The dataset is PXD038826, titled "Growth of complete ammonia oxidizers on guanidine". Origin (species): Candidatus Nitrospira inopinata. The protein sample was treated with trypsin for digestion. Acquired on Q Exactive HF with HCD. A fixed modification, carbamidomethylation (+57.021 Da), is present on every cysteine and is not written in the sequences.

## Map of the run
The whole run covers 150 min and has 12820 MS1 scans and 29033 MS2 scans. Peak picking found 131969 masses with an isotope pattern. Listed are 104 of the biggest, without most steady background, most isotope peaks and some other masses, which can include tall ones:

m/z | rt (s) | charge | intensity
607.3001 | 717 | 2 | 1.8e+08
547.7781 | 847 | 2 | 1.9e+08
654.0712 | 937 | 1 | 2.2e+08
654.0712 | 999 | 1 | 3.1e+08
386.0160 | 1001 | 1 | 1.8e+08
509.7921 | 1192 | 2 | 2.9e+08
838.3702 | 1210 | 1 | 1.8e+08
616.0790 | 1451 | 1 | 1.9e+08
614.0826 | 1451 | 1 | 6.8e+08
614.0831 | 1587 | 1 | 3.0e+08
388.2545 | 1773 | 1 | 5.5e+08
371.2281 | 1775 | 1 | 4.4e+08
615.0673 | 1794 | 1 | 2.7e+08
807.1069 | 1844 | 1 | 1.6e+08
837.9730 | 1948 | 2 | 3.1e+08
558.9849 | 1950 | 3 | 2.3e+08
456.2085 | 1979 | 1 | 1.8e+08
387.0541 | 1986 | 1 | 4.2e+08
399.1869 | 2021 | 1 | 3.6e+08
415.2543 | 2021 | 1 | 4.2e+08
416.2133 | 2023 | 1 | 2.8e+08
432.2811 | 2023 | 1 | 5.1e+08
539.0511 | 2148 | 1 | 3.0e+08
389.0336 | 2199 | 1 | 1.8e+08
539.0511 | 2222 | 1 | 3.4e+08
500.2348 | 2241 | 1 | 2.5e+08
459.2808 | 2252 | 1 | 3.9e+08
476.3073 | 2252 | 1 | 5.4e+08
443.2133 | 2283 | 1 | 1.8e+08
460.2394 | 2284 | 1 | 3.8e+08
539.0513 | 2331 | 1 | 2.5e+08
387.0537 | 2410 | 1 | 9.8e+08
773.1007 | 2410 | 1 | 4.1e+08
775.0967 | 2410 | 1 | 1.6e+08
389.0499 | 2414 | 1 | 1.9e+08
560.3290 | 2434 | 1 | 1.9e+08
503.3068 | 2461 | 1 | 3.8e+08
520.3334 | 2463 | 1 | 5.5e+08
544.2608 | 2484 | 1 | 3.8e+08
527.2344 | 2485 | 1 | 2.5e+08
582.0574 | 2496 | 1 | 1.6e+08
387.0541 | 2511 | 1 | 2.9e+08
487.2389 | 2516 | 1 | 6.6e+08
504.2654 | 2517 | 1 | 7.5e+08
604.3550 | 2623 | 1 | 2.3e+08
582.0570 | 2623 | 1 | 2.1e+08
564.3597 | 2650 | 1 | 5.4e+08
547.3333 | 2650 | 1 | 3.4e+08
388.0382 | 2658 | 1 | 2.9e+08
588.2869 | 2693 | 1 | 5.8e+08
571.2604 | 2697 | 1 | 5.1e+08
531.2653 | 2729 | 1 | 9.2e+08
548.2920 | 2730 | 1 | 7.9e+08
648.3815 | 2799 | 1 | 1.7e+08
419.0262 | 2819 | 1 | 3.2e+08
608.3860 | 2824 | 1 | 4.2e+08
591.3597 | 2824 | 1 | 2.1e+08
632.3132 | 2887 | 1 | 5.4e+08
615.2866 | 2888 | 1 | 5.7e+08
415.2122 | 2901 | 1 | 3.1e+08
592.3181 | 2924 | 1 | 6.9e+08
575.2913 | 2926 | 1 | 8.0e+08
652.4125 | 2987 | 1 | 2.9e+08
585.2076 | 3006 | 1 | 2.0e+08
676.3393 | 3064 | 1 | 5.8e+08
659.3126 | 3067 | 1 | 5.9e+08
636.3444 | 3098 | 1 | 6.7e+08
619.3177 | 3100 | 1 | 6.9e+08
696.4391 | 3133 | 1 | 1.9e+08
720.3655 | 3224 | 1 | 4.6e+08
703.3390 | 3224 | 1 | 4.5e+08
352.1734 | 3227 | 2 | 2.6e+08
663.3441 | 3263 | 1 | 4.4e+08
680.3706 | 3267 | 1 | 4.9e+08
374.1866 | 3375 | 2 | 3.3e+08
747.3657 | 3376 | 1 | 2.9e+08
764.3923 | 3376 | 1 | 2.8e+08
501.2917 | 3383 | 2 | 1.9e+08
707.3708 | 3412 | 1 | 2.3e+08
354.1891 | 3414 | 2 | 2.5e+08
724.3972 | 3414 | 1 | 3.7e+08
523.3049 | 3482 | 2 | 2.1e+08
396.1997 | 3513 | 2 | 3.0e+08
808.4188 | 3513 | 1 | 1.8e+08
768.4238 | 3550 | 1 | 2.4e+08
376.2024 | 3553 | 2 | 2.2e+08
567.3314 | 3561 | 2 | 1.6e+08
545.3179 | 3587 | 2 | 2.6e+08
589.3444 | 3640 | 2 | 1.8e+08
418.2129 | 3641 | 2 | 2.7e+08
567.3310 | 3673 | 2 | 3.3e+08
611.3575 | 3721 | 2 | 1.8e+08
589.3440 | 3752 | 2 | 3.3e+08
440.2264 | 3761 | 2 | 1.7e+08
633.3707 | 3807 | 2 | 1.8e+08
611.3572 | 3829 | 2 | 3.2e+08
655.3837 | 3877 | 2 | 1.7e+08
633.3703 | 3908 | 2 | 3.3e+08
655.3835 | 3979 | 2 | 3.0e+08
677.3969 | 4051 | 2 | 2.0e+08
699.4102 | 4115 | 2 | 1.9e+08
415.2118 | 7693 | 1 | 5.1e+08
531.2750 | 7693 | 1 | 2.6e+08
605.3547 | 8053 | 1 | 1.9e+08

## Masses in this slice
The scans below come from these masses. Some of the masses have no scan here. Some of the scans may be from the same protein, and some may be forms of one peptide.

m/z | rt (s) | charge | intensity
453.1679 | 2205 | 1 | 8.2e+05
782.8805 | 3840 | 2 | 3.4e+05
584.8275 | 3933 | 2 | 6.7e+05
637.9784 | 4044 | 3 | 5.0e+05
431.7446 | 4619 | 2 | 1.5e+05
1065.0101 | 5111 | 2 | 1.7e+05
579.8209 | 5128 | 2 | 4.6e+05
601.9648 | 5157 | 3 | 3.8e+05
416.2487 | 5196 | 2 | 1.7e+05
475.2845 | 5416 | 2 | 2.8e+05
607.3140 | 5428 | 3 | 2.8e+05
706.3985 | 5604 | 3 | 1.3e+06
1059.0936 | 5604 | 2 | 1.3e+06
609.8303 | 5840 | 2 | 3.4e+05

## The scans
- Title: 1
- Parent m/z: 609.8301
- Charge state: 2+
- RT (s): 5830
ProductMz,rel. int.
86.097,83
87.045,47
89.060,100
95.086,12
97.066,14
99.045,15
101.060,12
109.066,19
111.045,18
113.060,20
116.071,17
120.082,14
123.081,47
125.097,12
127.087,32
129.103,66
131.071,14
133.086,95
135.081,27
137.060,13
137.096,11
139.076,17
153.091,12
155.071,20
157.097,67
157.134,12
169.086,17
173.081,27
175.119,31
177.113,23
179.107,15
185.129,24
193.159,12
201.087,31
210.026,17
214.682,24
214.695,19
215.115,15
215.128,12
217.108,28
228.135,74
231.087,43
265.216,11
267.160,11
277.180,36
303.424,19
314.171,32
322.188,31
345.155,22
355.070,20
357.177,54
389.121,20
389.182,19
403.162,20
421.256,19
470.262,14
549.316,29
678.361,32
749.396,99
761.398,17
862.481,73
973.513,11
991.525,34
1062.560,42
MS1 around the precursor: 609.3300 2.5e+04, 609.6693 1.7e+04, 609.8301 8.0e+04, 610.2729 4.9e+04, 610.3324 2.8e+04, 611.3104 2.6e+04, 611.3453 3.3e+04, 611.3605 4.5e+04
First choice: [Carbamyl]-LAELAEQVFR (confidence 90%)
Source protein: Putative Oligoendopeptidase F (NITINOP_3281, A0A0S4KY07, Candidatus Nitrospira)
Fragment matches:
ion	m/z
y1	175.119
y2	322.188
y3	421.256
y4	549.316
y5	678.361
y6	749.396
y7	862.481
y8	991.525
y9	1062.560
b1	157.097
b2	228.135
b3	357.177
b4	470.262
y8-H2O	973.513
a1	129.103
int. LA-CO	157.134
int. LA	185.129
int. AE	201.087
int. AEL	314.171
imm L/I	86.097
imm F	120.082

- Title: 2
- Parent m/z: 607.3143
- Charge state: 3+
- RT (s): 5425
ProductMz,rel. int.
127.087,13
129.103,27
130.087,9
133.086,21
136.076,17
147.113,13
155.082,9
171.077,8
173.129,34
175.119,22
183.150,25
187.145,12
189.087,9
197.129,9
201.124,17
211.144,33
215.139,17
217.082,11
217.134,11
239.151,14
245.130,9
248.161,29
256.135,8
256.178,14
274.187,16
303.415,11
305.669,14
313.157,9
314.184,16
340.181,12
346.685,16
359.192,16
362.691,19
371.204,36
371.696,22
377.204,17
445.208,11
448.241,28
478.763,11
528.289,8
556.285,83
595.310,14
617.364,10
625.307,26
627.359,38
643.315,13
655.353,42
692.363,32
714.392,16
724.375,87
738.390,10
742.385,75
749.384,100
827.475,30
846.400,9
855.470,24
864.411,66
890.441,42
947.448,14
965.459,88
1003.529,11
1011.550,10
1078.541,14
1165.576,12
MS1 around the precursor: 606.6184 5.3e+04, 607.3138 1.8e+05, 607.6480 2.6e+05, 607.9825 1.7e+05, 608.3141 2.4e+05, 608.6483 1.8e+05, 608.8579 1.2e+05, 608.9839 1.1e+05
First choice: VRN[Deamidated]GQVSITDGPFAETK (confidence 98%)
Source protein: YCII-related domain-containing protein (NITINOP_1533, A0A0S4KPZ8, Candidatus Nitrospira)
Fragment matches:
ion	m/z
y1	147.113
y2	248.161
y3	377.204
y4	448.241
y5	595.310
y6	692.363
y6^2+	346.685
y7	749.384
y8	864.411
y9	965.459
y10	1078.541
y11	1165.576
b2	256.178
b3	371.204
b5	556.285
b6	655.353
b7	742.385
b7^2+	371.696
b8	855.470
b9^2+	478.763
y1-H2O	129.103
y1-NH3	130.087
y3-H2O	359.192
y8-H2O	846.400
y9-H2O	947.448
b2-NH3	239.151
b7-H2O	724.375
b7-H2O^2+	362.691
a5	528.289
a6	627.359
a7	714.392
a8	827.475
int. GP-CO	127.087
int. GP	155.082
int. SI-CO	173.129
int. IT-CO	187.145
int. TD-CO	189.087
int. IT-H2O	197.129
int. SI	201.124
int. IT	215.139
int. TD	217.082
int. PF-CO	217.134
int. PF	245.130
int. PFAE	445.208

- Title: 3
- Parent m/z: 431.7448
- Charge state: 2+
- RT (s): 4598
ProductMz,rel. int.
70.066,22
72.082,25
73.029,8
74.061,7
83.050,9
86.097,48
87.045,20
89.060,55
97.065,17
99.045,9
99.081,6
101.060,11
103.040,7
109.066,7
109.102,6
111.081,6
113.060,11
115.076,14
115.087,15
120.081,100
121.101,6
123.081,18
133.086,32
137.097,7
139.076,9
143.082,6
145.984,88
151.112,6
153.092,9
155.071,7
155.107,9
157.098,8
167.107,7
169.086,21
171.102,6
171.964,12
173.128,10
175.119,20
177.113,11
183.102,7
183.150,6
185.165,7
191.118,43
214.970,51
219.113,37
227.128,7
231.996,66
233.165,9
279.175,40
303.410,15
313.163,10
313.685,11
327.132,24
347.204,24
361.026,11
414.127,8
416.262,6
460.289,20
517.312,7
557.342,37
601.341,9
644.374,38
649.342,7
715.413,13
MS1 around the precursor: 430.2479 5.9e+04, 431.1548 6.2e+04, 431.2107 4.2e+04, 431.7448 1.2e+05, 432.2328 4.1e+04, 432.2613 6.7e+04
First choice: FASPIATR (confidence 99%)
Source protein: Putative Oligoendopeptidase F (NITINOP_3281, A0A0S4KY07, Candidatus Nitrospira)
Fragment matches:
ion	m/z
y1	175.119
y3	347.204
y4	460.289
y5	557.342
y5^2+	279.175
y6	644.374
y7	715.413
b2	219.113
y6-H2O^2+	313.685
a2	191.118
imm P	70.066
imm T	74.061
imm L/I	86.097
imm F	120.081

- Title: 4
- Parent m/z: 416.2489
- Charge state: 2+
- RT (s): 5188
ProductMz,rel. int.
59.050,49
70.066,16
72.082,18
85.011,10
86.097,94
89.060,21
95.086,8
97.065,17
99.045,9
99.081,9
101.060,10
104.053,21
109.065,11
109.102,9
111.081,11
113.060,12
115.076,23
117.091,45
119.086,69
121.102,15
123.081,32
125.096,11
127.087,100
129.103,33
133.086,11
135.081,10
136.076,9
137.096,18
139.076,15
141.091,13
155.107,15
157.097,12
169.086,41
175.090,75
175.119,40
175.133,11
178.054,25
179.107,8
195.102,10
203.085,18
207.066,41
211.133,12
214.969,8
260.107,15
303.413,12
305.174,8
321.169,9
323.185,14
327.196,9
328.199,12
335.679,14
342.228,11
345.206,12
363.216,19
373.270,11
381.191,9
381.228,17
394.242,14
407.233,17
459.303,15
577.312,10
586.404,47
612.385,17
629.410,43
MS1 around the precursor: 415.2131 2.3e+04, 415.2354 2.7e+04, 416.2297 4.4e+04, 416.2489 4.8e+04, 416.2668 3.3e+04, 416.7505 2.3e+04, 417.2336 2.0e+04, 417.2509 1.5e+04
First choice: not identified

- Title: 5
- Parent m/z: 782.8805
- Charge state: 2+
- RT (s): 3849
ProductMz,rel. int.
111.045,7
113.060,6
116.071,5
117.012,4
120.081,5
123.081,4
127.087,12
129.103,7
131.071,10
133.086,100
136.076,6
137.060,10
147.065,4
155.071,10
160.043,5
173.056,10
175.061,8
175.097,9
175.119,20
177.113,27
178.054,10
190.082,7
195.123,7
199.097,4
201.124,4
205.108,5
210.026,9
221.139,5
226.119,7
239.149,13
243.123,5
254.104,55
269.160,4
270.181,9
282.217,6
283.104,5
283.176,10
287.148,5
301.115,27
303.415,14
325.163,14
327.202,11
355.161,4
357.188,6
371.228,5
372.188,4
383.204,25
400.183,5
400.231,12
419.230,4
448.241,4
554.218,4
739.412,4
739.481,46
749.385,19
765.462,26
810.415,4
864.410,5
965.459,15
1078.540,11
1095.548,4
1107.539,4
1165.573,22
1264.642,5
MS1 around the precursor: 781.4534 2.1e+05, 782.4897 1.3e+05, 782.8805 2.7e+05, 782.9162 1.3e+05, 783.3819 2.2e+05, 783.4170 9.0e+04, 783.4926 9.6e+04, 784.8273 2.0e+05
Relative to scan 2, the neutral mass is about 255.17 Da lighter. The peaks in common include scan 2's y4, y7, y8, y9, y10 and y11. Moved by the same mass: that scan's b5 to 301.115 (b3 here), b6 to 400.183 (b4 here).
First choice: N[Deamidated]GQVSITDGPFAETK (confidence 98%)
Source protein: YCII-related domain-containing protein (NITINOP_1533, A0A0S4KPZ8, Candidatus Nitrospira)
Fragment matches:
ion	m/z
y4	448.241
y7	749.385
y8	864.410
y9	965.459
y10	1078.540
y11	1165.573
y12	1264.642
b2	173.056
b3	301.115
b4	400.183
y1-H2O	129.103
b3-H2O	283.104
a4	372.188
imm F	120.081

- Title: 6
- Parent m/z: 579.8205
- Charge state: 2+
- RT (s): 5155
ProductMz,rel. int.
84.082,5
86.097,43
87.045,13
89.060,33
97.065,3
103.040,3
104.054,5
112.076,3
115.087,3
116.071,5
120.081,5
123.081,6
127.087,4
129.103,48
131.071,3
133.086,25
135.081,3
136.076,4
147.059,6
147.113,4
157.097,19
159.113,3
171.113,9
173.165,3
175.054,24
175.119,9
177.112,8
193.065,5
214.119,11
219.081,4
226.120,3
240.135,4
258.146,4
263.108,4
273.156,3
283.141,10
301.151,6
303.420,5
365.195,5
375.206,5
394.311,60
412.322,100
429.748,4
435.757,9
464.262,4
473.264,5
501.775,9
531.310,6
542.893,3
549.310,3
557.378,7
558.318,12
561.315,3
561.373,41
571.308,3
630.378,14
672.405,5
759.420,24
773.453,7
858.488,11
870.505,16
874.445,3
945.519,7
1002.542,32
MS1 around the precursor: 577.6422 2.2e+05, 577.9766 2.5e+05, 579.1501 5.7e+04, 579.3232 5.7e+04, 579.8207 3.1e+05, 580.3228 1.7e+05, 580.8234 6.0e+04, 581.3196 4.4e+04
First choice: [Carbamyl]-IGSVEVRPMK (confidence 85%)
Source protein: YCII-related domain-containing protein (NITINOP_1533, A0A0S4KPZ8, Candidatus Nitrospira)
Fragment matches:
ion	m/z
y1	147.113
y3	375.206
y4	531.310
y5	630.378
y6	759.420
y7	858.488
y7^2+	429.748
y8	945.519
y8^2+	473.264
y9	1002.542
y9^2+	501.775
b1	157.097
b2	214.119
b3	301.151
y8-H2O^2+	464.262
b3-H2O	283.141
a1	129.103
a3	273.156
precursor-NH3^2+	571.308
imm K-NH3	84.082
imm L/I	86.097
imm M	104.054

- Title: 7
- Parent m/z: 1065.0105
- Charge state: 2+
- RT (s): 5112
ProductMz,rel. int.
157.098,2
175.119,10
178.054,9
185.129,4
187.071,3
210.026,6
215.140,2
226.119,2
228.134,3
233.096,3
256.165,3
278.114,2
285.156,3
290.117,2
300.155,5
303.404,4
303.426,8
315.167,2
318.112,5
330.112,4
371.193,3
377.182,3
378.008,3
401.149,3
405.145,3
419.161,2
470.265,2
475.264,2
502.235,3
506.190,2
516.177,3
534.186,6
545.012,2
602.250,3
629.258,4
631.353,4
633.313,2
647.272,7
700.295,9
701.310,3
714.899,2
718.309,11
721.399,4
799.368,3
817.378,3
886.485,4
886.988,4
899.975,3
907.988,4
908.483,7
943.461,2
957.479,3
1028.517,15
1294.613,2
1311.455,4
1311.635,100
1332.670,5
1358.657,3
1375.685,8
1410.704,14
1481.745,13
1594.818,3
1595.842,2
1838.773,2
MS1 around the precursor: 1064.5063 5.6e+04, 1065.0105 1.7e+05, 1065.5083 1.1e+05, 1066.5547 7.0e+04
First choice: DTMGELAVPADAYYGVQTAR with an M+1 precursor (confidence 99%)
Source protein: Fumarate hydratase class II (fumC, A0A0S4KRS4, Candidatus Nitrospira)
Fragment matches:
ion	m/z
y1	175.119
y4	475.264
y6	631.353
y8	957.479
y9	1028.517
y12	1311.635
y13	1410.704
y14	1481.745
y15	1594.818
b4	405.145
b5	534.186
b6	647.272
b7	718.309
b8	817.378
y12-NH3	1294.613
b3-H2O	330.112
b5-H2O	516.177
b6-H2O	629.258
b7-H2O	700.295
b8-H2O	799.368
a5	506.190
int. GV	157.098
int. LA	185.129
int. GE	187.071
int. VQ	228.134
int. TM	233.096
int. GVQ	285.156
int. TMG	290.117
int. GEL	300.155
int. MGE	318.112
int. GELA	371.193
int. TMGE	419.161

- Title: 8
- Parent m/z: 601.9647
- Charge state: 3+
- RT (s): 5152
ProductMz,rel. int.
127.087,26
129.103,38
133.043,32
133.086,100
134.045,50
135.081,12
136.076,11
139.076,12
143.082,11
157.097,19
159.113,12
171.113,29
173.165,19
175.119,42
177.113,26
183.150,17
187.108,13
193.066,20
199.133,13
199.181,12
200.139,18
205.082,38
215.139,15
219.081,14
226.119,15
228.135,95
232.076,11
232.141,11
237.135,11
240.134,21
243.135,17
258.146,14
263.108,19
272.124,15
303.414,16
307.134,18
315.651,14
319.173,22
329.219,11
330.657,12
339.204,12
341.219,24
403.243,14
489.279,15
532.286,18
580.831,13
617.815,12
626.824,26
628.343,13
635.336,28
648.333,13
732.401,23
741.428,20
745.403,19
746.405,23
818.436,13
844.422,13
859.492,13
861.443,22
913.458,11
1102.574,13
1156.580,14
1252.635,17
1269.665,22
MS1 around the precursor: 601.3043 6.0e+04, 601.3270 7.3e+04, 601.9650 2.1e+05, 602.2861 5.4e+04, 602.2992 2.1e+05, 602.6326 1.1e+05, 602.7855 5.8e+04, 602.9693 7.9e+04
First choice: IGSVEVRPMK[Carbamyl]ELGCAD (confidence 40%)
Source protein: YCII-related domain-containing protein (NITINOP_1533, A0A0S4KPZ8, Candidatus Nitrospira), if the peptide is right
Fragment matches:
ion	m/z
y1	134.045
y2	205.082
b2	171.113
b3	258.146
b7	741.428
b11	1269.665
b11^2+	635.336
b3-H2O	240.134
b4-H2O	339.204
b11-NH3	1252.635
b11-NH3^2+	626.824
imm C(cam)	133.043

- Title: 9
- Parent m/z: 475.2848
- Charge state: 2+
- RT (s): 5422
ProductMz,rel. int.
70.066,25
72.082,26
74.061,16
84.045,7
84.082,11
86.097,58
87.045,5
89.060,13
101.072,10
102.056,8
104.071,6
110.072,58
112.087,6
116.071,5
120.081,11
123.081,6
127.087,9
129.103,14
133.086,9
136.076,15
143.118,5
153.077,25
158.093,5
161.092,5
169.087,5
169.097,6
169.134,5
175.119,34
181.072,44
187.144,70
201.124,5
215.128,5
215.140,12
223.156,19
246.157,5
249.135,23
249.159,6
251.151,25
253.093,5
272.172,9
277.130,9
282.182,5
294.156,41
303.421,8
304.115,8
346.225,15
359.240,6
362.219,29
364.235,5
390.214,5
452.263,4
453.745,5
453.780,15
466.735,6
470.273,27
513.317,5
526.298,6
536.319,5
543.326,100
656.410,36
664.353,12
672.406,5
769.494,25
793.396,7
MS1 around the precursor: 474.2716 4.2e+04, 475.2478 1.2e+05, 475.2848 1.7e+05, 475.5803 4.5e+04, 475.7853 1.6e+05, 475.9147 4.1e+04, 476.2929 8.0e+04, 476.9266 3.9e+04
First choice: [Carbamyl]-HLLPALSR (confidence 85%)
Source protein: Fumarate hydratase class II (fumC, A0A0S4KRS4, Candidatus Nitrospira)
Fragment matches:
ion	m/z
y1	175.119
y5	543.326
y6	656.410
y7	769.494
b1	181.072
b2	294.156
y1-NH3	158.093
y4-NH3^2+	215.128
y5-NH3	526.298
a1	153.077
int. PA	169.097
int. LS	201.124
int. LPA	282.182
imm P	70.066
imm L/I	86.097
imm H	110.072
imm R-NH3	112.087

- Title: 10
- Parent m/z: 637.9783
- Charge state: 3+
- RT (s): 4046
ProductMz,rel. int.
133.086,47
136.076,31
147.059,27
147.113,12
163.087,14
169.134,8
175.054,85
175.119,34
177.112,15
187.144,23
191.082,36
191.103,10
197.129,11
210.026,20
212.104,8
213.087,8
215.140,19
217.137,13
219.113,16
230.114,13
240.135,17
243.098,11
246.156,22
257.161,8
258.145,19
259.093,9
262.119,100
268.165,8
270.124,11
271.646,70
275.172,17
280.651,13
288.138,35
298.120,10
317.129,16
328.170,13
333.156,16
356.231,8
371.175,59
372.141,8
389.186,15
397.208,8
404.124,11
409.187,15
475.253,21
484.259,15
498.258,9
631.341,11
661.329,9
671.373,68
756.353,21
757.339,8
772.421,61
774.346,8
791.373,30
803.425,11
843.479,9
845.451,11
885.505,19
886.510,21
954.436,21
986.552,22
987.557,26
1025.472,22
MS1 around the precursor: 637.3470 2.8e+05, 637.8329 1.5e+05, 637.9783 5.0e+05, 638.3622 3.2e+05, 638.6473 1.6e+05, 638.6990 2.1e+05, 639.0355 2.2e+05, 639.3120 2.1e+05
First choice: K[Carbamyl]AISDESIAYCDQLQK (confidence 35%); alternatively [Carbamyl]-KAISDESIAYCDQLQK (confidence 5%)
Source protein: YCII-related domain-containing protein (NITINOP_1533, A0A0S4KPZ8, Candidatus Nitrospira), if the peptide is right
Fragment matches, assuming the first:
ion	m/z
y1	147.113
y2	275.172
y5	631.341
y6	791.373
y7	954.436
y8	1025.472
b3	356.231
y2-H2O	257.161
y2-NH3	258.145
y6-NH3	774.346
b7-H2O	756.353
b7-NH3	757.339
imm Y	136.076

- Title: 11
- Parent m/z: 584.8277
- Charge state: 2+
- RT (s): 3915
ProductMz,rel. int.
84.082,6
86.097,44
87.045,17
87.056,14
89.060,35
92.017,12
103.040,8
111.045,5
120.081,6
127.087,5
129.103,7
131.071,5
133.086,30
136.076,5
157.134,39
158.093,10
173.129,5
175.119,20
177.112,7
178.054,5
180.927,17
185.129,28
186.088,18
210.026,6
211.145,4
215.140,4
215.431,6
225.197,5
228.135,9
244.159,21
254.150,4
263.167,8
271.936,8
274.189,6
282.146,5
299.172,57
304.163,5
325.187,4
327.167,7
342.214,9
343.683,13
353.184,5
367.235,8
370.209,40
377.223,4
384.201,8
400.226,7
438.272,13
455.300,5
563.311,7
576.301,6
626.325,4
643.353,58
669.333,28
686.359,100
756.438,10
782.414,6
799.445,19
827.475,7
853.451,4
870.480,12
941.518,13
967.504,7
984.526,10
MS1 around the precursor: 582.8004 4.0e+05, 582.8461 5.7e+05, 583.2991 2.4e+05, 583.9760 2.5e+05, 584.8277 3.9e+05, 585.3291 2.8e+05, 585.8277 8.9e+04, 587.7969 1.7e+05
First choice: ALNALPK[Carbamyl]NER (confidence 90%)
Source protein: YCII-related domain-containing protein (NITINOP_1533, A0A0S4KPZ8, Candidatus Nitrospira)
Fragment matches:
ion	m/z
y1	175.119
y2	304.163
y5	686.359
y5^2+	343.683
y6	799.445
y6^2+	400.226
y7	870.480
y8	984.526
b2	185.129
b3	299.172
b4	370.209
y1-NH3	158.093
y5-NH3	669.333
y6-NH3	782.414
y7-NH3	853.451
y8-NH3	967.504
b3-NH3	282.146
b4-NH3	353.184
a2	157.134
a4	342.214
int. NA	186.088
int. LP	211.145
int. LN	228.135
imm L/I	86.097
imm N	87.056

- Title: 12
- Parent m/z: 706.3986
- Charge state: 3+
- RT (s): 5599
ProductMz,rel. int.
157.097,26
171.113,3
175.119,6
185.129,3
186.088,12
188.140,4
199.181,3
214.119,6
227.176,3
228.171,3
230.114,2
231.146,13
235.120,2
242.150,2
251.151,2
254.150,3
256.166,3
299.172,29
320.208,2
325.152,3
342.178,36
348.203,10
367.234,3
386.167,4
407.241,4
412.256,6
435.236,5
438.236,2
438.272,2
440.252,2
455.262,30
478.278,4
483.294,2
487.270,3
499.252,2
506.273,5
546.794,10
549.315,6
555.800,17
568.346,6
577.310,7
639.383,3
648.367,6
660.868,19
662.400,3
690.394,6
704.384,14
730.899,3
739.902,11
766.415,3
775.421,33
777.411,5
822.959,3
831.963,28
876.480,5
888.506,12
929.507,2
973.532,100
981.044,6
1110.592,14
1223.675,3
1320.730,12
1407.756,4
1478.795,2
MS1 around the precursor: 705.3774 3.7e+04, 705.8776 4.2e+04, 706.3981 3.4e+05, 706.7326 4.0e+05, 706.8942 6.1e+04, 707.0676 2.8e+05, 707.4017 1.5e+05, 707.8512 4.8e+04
First choice: [Carbamyl]-IGQLLAASPLHPVETATTVR (confidence 85%)
Source protein: YCII-related domain-containing protein (NITINOP_1533, A0A0S4KPZ8, Candidatus Nitrospira)
Fragment matches:
ion	m/z
y1	175.119
y6	648.367
y7	777.411
y8	876.480
y9	973.532
y9^2+	487.270
y10	1110.592
y10^2+	555.800
y11	1223.675
y12	1320.730
y12^2+	660.868
y13	1407.756
y13^2+	704.384
y14	1478.795
y14^2+	739.902
y15^2+	775.421
y16^2+	831.963
y17^2+	888.506
y19^2+	981.044
b1	157.097
b2	214.119
b3	342.178
b4	455.262
b5	568.346
b6	639.383
y10-H2O^2+	546.794
y14-H2O^2+	730.899
y15-H2O^2+	766.415
y16-H2O^2+	822.959
b3-NH3	325.152
b4-NH3	438.236
int. LA	185.129
int. GQ	186.088
int. LL-CO	199.181
int. LL	227.176
int. AAS	230.114
int. HP	235.120
int. QL	242.150
int. LH	251.151
int. LAA	256.166
int. GQL	299.172
int. PLH	348.203
int. GQLL	412.256
int. SPLH	435.236

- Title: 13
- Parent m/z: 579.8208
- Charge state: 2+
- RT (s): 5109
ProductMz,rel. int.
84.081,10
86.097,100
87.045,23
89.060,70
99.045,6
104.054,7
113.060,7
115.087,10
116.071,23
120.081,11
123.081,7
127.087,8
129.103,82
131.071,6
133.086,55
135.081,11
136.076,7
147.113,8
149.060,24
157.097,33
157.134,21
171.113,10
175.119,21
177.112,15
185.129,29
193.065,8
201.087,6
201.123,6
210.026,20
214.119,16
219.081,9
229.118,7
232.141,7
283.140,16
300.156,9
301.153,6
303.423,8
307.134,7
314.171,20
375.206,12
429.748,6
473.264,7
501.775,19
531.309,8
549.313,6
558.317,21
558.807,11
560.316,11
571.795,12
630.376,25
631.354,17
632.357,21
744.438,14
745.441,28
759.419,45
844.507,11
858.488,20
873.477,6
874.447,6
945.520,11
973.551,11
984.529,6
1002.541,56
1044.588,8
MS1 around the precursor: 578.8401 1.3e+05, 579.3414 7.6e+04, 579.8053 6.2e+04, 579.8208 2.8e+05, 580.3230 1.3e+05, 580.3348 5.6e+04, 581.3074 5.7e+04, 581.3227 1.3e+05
The same precursor as scan 6. Shared peaks include scan 6's y5, y6, y7, y7^2+, y8, y8^2+, y9 and y9^2+.
First choice: [Carbamyl]-IGSVEVRPMK (confidence 85%)
Source protein: YCII-related domain-containing protein (NITINOP_1533, A0A0S4KPZ8, Candidatus Nitrospira)
Fragment matches:
ion	m/z
y1	147.113
y3	375.206
y4	531.309
y5	630.376
y6	759.419
y7	858.488
y7^2+	429.748
y8	945.520
y8^2+	473.264
y9	1002.541
y9^2+	501.775
b1	157.097
b2	214.119
b3	301.153
y9-H2O	984.529
b3-H2O	283.140
a1	129.103
int. VE-CO	201.123
int. VE	229.118
imm K-NH3	84.081
imm L/I	86.097
imm M	104.054

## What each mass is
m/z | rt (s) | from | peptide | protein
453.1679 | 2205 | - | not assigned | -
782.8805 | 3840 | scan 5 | N[Deamidated]GQVSITDGPFAETK | YCII-related domain-containing protein (A0A0S4KPZ8)
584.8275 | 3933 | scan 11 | ALNALPK[Carbamyl]NER | YCII-related domain-containing protein (A0A0S4KPZ8)
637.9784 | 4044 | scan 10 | K[Carbamyl]AISDESIAYCDQLQK (only a guess) | YCII-related domain-containing protein (A0A0S4KPZ8), if the peptide is right
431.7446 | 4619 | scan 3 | FASPIATR | Putative Oligoendopeptidase F (A0A0S4KY07)
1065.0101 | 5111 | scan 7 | DTMGELAVPADAYYGVQTAR with an M+1 precursor | fumC
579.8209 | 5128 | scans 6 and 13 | [Carbamyl]-IGSVEVRPMK | YCII-related domain-containing protein (A0A0S4KPZ8)
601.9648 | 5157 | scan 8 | IGSVEVRPMK[Carbamyl]ELGCAD (only a guess) | YCII-related domain-containing protein (A0A0S4KPZ8), if the peptide is right
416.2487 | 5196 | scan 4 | not assigned | -
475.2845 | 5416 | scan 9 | [Carbamyl]-HLLPALSR | fumC
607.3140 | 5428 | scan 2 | VRN[Deamidated]GQVSITDGPFAETK | YCII-related domain-containing protein (A0A0S4KPZ8)
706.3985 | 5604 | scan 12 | [Carbamyl]-IGQLLAASPLHPVETATTVR | YCII-related domain-containing protein (A0A0S4KPZ8)
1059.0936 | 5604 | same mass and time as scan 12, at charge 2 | [Carbamyl]-IGQLLAASPLHPVETATTVR | YCII-related domain-containing protein (A0A0S4KPZ8)
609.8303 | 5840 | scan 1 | [Carbamyl]-LAELAEQVFR | Putative Oligoendopeptidase F (A0A0S4KY07)

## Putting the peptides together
- Scans 1 and 3: 2 peptides of Putative Oligoendopeptidase F (NITINOP_3281, A0A0S4KY07, Candidatus Nitrospira). These scans cover residues 257-264 and 341-350 of its 601 residues.
- Scans 2, 5, 6, 11, 12 and 13: 5 peptides of YCII-related domain-containing protein (NITINOP_1533, A0A0S4KPZ8, Candidatus Nitrospira). These scans cover residues 13-22, 39-75 and 104-113 of its 119 residues. Scans 8 and 10 may belong here too.
- Scans 7 and 9: 2 peptides of Fumarate hydratase class II (fumC, A0A0S4KRS4, Candidatus Nitrospira). These scans cover residues 18-37 and 167-174 of its 479 residues.